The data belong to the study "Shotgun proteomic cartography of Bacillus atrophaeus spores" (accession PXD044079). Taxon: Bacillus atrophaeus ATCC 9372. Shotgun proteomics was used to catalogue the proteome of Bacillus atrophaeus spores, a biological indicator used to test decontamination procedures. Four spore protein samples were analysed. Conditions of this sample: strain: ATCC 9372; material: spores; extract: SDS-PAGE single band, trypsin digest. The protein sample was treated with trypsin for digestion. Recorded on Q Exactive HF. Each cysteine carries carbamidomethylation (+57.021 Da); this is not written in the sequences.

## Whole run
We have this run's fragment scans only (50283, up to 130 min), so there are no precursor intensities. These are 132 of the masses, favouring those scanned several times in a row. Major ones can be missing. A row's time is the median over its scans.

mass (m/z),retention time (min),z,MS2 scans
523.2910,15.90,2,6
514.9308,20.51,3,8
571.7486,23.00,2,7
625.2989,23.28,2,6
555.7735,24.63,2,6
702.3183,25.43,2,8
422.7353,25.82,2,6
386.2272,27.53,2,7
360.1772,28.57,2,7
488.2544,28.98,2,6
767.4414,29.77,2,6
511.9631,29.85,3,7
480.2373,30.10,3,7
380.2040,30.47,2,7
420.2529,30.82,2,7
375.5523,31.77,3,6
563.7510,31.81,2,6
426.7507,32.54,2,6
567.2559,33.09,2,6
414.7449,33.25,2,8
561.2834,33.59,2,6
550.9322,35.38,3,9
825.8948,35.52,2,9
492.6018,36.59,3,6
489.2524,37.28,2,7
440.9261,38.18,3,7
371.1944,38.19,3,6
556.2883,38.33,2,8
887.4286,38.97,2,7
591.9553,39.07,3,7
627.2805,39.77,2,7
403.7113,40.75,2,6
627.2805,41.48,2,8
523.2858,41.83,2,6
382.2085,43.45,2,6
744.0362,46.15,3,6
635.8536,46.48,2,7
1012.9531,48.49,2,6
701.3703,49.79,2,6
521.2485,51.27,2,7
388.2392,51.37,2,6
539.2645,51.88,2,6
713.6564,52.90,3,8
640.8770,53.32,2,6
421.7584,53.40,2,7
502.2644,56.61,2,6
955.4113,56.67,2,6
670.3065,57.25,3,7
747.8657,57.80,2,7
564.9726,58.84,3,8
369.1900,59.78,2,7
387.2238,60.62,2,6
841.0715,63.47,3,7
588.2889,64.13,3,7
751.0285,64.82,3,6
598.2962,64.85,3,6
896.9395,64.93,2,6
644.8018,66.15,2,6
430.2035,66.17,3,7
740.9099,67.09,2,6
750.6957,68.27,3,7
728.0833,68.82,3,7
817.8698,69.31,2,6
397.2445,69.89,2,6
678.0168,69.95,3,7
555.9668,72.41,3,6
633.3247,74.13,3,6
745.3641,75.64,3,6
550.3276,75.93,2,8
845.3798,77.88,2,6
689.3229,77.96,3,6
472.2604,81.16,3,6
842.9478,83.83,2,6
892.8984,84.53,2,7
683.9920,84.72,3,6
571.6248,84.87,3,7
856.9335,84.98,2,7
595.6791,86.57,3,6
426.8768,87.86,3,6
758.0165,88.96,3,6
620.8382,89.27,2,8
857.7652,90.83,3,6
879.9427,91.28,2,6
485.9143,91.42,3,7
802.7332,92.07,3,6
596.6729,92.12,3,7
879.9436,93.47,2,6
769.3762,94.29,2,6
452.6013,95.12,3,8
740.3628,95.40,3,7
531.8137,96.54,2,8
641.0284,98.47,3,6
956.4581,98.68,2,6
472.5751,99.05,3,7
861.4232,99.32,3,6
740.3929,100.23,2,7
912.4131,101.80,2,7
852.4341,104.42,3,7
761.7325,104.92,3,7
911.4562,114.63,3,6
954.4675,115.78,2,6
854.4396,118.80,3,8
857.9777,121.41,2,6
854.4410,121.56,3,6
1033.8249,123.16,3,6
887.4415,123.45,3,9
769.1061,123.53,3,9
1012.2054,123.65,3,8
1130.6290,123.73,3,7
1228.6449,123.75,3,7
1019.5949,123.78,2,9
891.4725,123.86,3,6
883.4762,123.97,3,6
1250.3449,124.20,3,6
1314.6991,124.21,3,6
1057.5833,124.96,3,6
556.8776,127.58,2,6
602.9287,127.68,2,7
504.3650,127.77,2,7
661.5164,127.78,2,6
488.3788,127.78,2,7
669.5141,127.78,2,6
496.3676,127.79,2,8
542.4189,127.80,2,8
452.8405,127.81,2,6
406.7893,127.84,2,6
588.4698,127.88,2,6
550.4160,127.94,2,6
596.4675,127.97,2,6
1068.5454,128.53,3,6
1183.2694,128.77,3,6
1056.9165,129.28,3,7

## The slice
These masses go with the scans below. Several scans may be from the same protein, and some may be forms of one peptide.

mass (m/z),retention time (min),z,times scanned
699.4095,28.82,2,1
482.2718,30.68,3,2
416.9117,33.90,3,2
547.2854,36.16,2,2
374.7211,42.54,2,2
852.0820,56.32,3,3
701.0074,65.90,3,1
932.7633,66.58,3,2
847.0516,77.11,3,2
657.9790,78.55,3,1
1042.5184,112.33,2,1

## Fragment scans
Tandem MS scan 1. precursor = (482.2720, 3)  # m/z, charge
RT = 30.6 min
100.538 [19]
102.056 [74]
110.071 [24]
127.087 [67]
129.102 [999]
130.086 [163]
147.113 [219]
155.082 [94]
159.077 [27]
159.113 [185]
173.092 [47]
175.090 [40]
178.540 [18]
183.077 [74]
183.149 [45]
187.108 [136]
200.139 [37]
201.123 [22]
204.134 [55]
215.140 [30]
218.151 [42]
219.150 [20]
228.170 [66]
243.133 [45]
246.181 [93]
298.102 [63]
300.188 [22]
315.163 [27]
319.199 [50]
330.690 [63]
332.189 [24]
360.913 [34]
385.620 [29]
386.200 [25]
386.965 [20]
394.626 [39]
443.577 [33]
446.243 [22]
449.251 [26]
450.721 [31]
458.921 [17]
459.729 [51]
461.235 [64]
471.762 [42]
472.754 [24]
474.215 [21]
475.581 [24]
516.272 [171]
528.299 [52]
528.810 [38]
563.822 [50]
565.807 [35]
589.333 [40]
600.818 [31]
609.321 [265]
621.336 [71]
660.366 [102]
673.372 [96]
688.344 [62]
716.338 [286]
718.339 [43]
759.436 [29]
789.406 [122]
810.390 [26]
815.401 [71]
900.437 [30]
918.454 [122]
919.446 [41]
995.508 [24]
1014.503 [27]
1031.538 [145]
Annotation: 147.113 is y1 | 204.134 is y2 | 332.189 is y3 | 461.235 is y4 | 589.333 is y5 | 660.366 is y6 | 330.690 is y6^2 | 789.406 is y7 | 918.454 is y8 | 459.729 is y8^2 | 1031.538 is y9 | 516.272 is y9^2 | 565.807 is y10^2 | 609.321 is y11^2 | 673.372 is y12^2 | 449.251 is y12^3 | 228.170 is b2 | 621.336 is b11^2 | 129.102 is y1-H2O | 130.086 is y1-NH3 | 187.108 is y2-NH3 | 315.163 is y3-NH3 | 386.200 is y7-H2O^2 | 900.437 is y8-H2O | 450.721 is y8-H2O^2 | 1014.503 is y9-NH3 | 200.139 is int AK | 215.140 is int LE-CO | 243.133 is int LE | 102.056 is imm(E)
Rank 1: VKSVLEEAKEQGK [confident]
Source protein: Alkaline phosphatase 4 (BATR1942_02305, A0ABM5LUH3)

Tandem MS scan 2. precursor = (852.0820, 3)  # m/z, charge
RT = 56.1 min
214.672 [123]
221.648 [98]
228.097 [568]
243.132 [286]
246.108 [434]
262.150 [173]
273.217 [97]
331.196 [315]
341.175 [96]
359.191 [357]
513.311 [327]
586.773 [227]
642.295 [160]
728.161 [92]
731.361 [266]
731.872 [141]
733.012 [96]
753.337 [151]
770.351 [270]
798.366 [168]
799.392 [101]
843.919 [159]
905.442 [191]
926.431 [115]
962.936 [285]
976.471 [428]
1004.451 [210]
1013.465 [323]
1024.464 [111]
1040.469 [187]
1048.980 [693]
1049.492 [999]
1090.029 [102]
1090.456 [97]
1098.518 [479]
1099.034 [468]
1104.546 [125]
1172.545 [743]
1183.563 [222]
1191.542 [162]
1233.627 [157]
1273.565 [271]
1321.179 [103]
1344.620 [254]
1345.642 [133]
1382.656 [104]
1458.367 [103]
Annotation: 262.150 is y2 | 642.295 is y5 | 770.351 is y7 | 1004.451 is y9 | 1172.545 is y11 | 586.773 is y11^2 | 1344.620 is y13 | 798.366 is y15^2 | 962.936 is y18^2 | 1013.465 is y19^2 | 1048.980 is y20^2 | 1098.518 is y21^2 | 1183.563 is y23^2 | 246.108 is b3 | 359.191 is b4 | 1040.469 is y20-NH3^2 | 228.097 is b3-H2O | 341.175 is b4-H2O | 731.361 is b15-H2O^2 | 331.196 is a4 | 243.132 is int EI
Rank 1: STGLVATSEINHATPAAYGAHNESR [confident]
Source protein: Alkaline phosphatase 4 (BATR1942_02305, A0ABM5LUH3)

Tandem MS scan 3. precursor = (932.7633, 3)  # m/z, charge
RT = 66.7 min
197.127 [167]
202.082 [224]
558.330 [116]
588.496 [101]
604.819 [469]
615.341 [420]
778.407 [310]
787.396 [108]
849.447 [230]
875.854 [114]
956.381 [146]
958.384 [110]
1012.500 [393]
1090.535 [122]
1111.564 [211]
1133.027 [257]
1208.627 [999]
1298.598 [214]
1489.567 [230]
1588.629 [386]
Annotation: 558.330 is y5 | 615.341 is y6 | 778.407 is y7 | 849.447 is y8 | 1012.500 is y9 | 1111.564 is y10 | 1208.627 is y11 | 604.819 is y11^2 | 1133.027 is y21^2 | 202.082 is b2 | 1489.567 is b14 | 1588.629 is b15 | 197.127 is int VP
Rank 1: SNSGWTSTDHTGEEVPVYAYGPGKEK [fairly confident]
Source protein: Alkaline phosphatase 4 (BATR1942_02305, A0ABM5LUH3)

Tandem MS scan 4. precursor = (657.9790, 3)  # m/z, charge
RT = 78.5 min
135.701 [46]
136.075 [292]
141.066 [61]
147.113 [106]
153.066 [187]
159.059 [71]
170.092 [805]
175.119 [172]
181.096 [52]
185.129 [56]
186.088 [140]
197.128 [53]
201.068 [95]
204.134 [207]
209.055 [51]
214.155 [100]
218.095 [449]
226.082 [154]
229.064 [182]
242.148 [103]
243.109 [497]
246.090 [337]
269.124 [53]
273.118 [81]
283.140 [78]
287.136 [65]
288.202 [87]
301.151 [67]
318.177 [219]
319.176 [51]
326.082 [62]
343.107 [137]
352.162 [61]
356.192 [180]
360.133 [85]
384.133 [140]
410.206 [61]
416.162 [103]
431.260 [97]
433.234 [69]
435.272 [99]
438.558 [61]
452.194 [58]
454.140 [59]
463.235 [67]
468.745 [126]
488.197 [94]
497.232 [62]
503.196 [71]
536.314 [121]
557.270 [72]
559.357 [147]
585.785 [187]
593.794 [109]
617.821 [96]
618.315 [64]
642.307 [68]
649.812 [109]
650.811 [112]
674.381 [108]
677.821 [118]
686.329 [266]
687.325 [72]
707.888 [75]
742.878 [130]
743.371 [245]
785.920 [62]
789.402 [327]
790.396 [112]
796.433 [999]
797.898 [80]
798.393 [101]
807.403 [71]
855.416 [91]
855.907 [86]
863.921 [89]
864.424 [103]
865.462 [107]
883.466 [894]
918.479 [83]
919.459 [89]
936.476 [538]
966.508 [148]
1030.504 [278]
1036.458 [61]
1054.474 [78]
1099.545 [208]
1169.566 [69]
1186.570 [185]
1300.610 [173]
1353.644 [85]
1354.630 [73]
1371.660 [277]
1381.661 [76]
Annotation: 147.113 is y1 | 204.134 is y2 | 318.177 is y3 | 431.260 is y4 | 559.357 is y5 | 674.381 is y6 | 789.402 is y7 | 936.476 is y8 | 468.745 is y8^2 | 1099.545 is y9 | 1186.570 is y10 | 593.794 is y10^2 | 1300.610 is y11 | 650.811 is y11^2 | 1371.660 is y12 | 686.329 is y12^2 | 742.878 is y13^2 | 863.921 is y15^2 | 246.090 is b2 | 360.133 is b3 | 488.197 is b4 | 1036.458 is b9 | 301.151 is y3-NH3 | 918.479 is y8-H2O | 919.459 is y8-NH3 | 642.307 is y11-NH3^2 | 1353.644 is y12-H2O | 1354.630 is y12-NH3 | 677.821 is y12-NH3^2 | 797.898 is y14-H2O^2 | 798.393 is y14-NH3^2 | 855.416 is y15-NH3^2 | 229.064 is b2-NH3 | 343.107 is b3-NH3 | 218.095 is a2 | 185.129 is int IA | 186.088 is int AN | 214.155 is int QI-CO | 242.148 is int QI | 243.109 is int NQ | 273.118 is int ANS | 356.192 is int NQI | 136.075 is imm(Y) | 864.424 is y15^2 M+1
Rank 1: NMNQIANSYFDDKINGK [confident]
Source protein: Alkaline phosphatase 4 (BATR1942_02305, A0ABM5LUH3)

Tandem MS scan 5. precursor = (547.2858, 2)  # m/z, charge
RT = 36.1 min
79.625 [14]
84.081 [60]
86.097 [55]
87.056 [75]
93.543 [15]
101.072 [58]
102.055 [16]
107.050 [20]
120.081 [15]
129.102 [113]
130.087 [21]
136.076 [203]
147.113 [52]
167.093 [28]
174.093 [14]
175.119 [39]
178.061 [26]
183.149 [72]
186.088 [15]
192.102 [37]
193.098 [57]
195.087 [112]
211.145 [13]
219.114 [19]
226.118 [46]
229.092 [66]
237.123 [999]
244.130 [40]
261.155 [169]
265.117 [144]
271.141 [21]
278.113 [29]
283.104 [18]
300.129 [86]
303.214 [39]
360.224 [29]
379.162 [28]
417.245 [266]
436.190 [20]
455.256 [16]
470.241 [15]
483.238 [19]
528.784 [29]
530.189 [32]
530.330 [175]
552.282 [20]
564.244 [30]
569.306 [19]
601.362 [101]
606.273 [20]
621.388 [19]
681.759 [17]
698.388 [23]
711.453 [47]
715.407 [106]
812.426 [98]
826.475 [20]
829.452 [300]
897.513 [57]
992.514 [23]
Annotation: 147.113 is y1 | 261.155 is y2 | 360.224 is y3 | 417.245 is y4 | 530.330 is y5 | 601.362 is y6 | 715.407 is y7 | 829.452 is y8 | 992.514 is y9 | 265.117 is b2 | 379.162 is b3 | 564.244 is b5 | 129.102 is y1-H2O | 130.087 is y1-NH3 | 244.130 is y2-NH3 | 698.388 is y7-NH3 | 812.426 is y8-NH3 | 237.123 is a2 | 186.088 is int NA | 229.092 is int NN | 271.141 is int GVN | 278.113 is int YN | 300.129 is int NNA | 84.081 is imm(K-NH3) | 86.097 is imm(L/I) | 87.056 is imm(N) | 136.076 is imm(Y)
Rank 1: TYNNAIGVNK [confident]
Source protein: Alkaline phosphatase 4 (BATR1942_02305, A0ABM5LUH3)

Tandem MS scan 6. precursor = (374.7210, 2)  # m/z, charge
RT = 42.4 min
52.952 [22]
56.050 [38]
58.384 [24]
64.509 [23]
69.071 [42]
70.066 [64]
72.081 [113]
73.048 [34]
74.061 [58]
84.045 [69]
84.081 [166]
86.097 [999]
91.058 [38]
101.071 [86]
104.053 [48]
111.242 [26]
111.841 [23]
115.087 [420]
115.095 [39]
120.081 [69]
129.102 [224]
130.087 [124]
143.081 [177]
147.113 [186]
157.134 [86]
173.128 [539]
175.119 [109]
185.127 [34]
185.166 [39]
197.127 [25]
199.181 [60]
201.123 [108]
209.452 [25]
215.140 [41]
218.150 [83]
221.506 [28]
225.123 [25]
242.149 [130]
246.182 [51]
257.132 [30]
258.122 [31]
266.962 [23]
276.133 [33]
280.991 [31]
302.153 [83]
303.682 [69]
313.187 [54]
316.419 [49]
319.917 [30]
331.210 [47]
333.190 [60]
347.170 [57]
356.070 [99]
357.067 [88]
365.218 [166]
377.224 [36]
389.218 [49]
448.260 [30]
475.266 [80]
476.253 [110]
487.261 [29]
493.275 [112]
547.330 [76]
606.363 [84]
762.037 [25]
Annotation: 147.113 is y1 | 218.150 is y2 | 365.218 is y3 | 493.275 is y4 | 606.363 is y5 | 303.682 is y5^2 | 143.081 is b2 | 129.102 is y1-H2O | 130.087 is y1-NH3 | 201.123 is y2-NH3 | 475.266 is y4-H2O | 476.253 is y4-NH3 | 115.087 is a2 | 157.134 is int AI-CO | 185.127 is int AI | 242.149 is int IQ | 276.133 is int QF | 313.187 is int AIQ | 347.170 is int QFA | 389.218 is int IQF | 84.045 is imm(Q-NH3) | 84.081 is imm(K-NH3) | 86.097 is imm(L/I) | 101.071 is imm(Q) | 120.081 is imm(F)
Rank 1: AAIQFAK [confident]
Source protein: Alkaline phosphatase 4 (BATR1942_02305, A0ABM5LUH3)

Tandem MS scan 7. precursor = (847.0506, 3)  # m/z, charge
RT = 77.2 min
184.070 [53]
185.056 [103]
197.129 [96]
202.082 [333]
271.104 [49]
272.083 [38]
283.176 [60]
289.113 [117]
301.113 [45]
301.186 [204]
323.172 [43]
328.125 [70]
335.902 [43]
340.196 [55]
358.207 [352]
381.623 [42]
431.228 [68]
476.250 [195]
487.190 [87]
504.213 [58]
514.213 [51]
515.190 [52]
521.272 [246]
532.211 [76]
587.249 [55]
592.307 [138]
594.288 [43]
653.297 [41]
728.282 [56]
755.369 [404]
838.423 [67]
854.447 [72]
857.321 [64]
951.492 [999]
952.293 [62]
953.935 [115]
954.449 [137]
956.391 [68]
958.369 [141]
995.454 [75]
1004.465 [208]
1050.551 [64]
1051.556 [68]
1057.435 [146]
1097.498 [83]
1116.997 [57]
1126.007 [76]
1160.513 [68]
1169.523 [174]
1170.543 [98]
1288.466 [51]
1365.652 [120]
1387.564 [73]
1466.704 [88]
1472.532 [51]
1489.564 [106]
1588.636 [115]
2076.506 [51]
Compared with scan 3, the neutral mass is about 257.14 Da lighter. Recurring here: scan 3's b2, b14 and b15. Shifted by that mass: scan 3's y5 to 301.186 (y3 here), y6 to 358.207 (y4 here), y7 to 521.272 (y5 here), y8 to 592.307 (y6 here), y9 to 755.369 (y7 here).
Annotation: 301.186 is y3 | 358.207 is y4 | 521.272 is y5 | 592.307 is y6 | 755.369 is y7 | 854.447 is y8 | 951.492 is y9 | 476.250 is y9^2 | 1050.551 is y10 | 1365.652 is y13 | 1466.704 is y14 | 953.935 is y18^2 | 1004.465 is y19^2 | 1097.498 is y20^2 | 1126.007 is y21^2 | 1169.523 is y22^2 | 202.082 is b2 | 289.113 is b3 | 532.211 is b5 | 1489.564 is b14 | 1588.636 is b15 | 283.176 is y3-H2O | 340.196 is y4-H2O | 995.454 is y19-H2O^2 | 1116.997 is y21-H2O^2 | 1160.513 is y22-H2O^2 | 184.070 is b2-H2O | 185.056 is b2-NH3 | 271.104 is b3-H2O | 272.083 is b3-NH3 | 328.125 is b4-H2O | 514.213 is b5-H2O | 515.190 is b5-NH3 | 1472.532 is b14-NH3 | 197.129 is int VP | 431.228 is int PVYA | 594.288 is int PVYAY | 1051.556 is y10 M+1
Rank 1: SNSGWTSTDHTGEEVPVYAYGPGK [confident]
Source protein: Alkaline phosphatase 4 (BATR1942_02305, A0ABM5LUH3)

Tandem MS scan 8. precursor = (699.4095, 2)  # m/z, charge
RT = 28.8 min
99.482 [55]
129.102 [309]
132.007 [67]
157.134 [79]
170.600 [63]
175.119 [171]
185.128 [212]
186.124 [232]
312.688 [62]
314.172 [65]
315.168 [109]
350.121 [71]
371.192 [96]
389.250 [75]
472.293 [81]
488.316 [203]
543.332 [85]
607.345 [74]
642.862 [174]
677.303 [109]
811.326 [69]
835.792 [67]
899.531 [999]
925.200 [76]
Annotation: 175.119 is y1 | 389.250 is y3 | 488.316 is y4 | 899.531 is y8 | 607.345 is y11^2 | 642.862 is y12^2 | 185.128 is b2 | 314.172 is b3 | 371.192 is b4 | 157.134 is a2 | 186.124 is int GK | 315.168 is int EGK
Rank 1: IAEGKPAKDVLTR [confident]
Source protein: Alkaline phosphatase 4 (BATR1942_02305, A0ABM5LUH3)

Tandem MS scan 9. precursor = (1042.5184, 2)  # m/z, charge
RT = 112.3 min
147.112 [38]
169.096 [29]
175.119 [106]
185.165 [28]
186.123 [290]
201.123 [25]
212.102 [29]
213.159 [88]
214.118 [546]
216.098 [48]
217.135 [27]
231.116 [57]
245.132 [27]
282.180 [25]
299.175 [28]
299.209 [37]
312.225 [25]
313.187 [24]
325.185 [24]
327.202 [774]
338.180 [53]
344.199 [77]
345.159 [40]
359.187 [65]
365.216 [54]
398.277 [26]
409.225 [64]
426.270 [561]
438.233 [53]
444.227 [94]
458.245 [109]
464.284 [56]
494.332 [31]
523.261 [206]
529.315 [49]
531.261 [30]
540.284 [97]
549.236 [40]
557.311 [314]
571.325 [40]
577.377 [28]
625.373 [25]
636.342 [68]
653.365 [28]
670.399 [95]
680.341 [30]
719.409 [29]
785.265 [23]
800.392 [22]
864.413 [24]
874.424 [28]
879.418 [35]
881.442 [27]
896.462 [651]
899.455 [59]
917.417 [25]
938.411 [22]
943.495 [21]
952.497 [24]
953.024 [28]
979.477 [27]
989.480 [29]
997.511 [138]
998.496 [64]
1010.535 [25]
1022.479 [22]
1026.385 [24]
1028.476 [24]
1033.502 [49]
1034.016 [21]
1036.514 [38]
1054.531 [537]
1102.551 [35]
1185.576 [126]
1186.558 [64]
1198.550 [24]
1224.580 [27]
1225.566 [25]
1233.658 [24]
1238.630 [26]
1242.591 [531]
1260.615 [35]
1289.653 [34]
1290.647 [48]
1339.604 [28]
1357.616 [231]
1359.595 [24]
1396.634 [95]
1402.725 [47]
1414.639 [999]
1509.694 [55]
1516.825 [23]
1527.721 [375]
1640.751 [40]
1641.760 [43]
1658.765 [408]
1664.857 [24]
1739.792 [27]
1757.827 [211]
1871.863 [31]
Annotation: 175.119 is y1 | 338.180 is y2 | 523.261 is y4 | 636.342 is y5 | 896.462 is y7 | 997.511 is y8 | 1054.531 is y9 | 1185.576 is y10 | 1242.591 is y11 | 1357.616 is y12 | 1414.639 is y13 | 1527.721 is y14 | 1658.765 is y15 | 1757.827 is y16 | 879.418 is y16^2 | 214.118 is b2 | 327.202 is b3 | 426.270 is b4 | 557.311 is b5 | 670.399 is b6 | 899.455 is b9 | 1036.514 is y9-H2O | 1224.580 is y11-H2O | 1225.566 is y11-NH3 | 1339.604 is y12-H2O | 1396.634 is y13-H2O | 1640.751 is y15-H2O | 540.284 is b5-NH3 | 653.365 is b6-NH3 | 186.123 is a2 | 299.209 is a3 | 398.277 is a4 | 529.315 is a5 | 185.165 is int VI-CO | 213.159 is int VI | 217.135 is int MI-CO | 231.116 is int VM | 245.132 is int MI | 344.199 is int IVM | 1641.760 is y15-H2O M+1
Rank 1: NVIVMIGDGMGTPYINAYR [confident]
Source protein: Alkaline phosphatase 4 (BATR1942_02305, A0ABM5LUH3)

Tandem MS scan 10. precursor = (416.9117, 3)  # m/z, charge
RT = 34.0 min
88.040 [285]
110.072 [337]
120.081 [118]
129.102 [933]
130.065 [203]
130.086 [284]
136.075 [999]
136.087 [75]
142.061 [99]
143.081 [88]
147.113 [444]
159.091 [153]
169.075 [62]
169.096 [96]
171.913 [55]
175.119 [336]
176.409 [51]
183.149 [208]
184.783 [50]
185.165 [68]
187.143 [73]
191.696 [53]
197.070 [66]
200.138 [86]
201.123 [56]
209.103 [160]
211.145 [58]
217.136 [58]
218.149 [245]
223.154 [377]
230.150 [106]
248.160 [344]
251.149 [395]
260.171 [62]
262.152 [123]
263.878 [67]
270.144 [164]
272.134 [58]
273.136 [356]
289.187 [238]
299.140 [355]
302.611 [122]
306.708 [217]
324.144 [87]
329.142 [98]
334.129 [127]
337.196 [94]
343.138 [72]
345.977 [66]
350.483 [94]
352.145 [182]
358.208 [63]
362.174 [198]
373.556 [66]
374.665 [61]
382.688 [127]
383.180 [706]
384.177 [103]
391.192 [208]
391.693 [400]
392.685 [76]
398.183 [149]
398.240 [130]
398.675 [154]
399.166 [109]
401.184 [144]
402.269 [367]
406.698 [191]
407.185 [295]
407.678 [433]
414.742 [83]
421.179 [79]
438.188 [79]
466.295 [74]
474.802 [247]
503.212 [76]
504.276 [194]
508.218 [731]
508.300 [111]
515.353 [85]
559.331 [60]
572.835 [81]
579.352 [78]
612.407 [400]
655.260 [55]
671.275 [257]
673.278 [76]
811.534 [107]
Annotation: 147.113 is y1 | 218.149 is y2 | 289.187 is y3 | 402.269 is y4 | 515.353 is y5 | 612.407 is y6 | 306.708 is y6^2 | 811.534 is y8 | 474.802 is y9^2 | 438.188 is b3 | 129.102 is y1-H2O | 130.086 is y1-NH3 | 200.138 is y2-H2O | 201.123 is y2-NH3 | 559.331 is y10-NH3^2 | 273.136 is a2 | 337.196 is int HAK | 110.072 is imm(H) | 159.091 is imm(W)
Rank 1: NWHAKPILAAK [confident]
Source protein: Alkaline phosphatase 4 (BATR1942_02305, A0ABM5LUH3)

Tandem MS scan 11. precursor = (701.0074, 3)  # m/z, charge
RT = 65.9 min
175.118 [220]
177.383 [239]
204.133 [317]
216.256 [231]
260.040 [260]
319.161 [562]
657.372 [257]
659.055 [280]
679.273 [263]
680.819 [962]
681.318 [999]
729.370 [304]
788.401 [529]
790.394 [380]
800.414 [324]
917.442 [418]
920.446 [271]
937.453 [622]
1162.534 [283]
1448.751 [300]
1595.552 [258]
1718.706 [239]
Annotation: 204.133 is y2 | 319.161 is y3 | 790.394 is y7 | 937.453 is y8 | 729.370 is b6 | 800.414 is b7 | 920.446 is y8-NH3
Rank 1: KNMNQIANSYFDDKIN[Deamidated]GK [fairly confident]
Source protein: Alkaline phosphatase 4 (BATR1942_02305, A0ABM5LUH3)

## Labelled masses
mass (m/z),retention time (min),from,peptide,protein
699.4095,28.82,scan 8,IAEGKPAKDVLTR,Alkaline phosphatase 4 (A0ABM5LUH3)
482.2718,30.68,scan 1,VKSVLEEAKEQGK,Alkaline phosphatase 4 (A0ABM5LUH3)
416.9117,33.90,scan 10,NWHAKPILAAK,Alkaline phosphatase 4 (A0ABM5LUH3)
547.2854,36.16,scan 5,TYNNAIGVNK,Alkaline phosphatase 4 (A0ABM5LUH3)
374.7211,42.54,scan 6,AAIQFAK,Alkaline phosphatase 4 (A0ABM5LUH3)
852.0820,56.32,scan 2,STGLVATSEINHATPAAYGAHNESR,Alkaline phosphatase 4 (A0ABM5LUH3)
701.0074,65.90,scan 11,KNMNQIANSYFDDKIN[Deamidated]GK,Alkaline phosphatase 4 (A0ABM5LUH3)
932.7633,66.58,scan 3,SNSGWTSTDHTGEEVPVYAYGPGKEK,Alkaline phosphatase 4 (A0ABM5LUH3)
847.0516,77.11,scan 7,SNSGWTSTDHTGEEVPVYAYGPGK,Alkaline phosphatase 4 (A0ABM5LUH3)
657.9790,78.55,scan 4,NMNQIANSYFDDKINGK,Alkaline phosphatase 4 (A0ABM5LUH3)
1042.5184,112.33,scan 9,NVIVMIGDGMGTPYINAYR,Alkaline phosphatase 4 (A0ABM5LUH3)

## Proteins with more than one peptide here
- Scans 1, 2, 3, 4, 5, 6, 7, 8, 9, 10 and 11: 11 peptides of Alkaline phosphatase 4 (BATR1942_02305, A0ABM5LUH3). These scans cover residues 48-66, 118-127, 132-187, 308-314, 341-351, 361-373 and 411-436 of its 458 residues.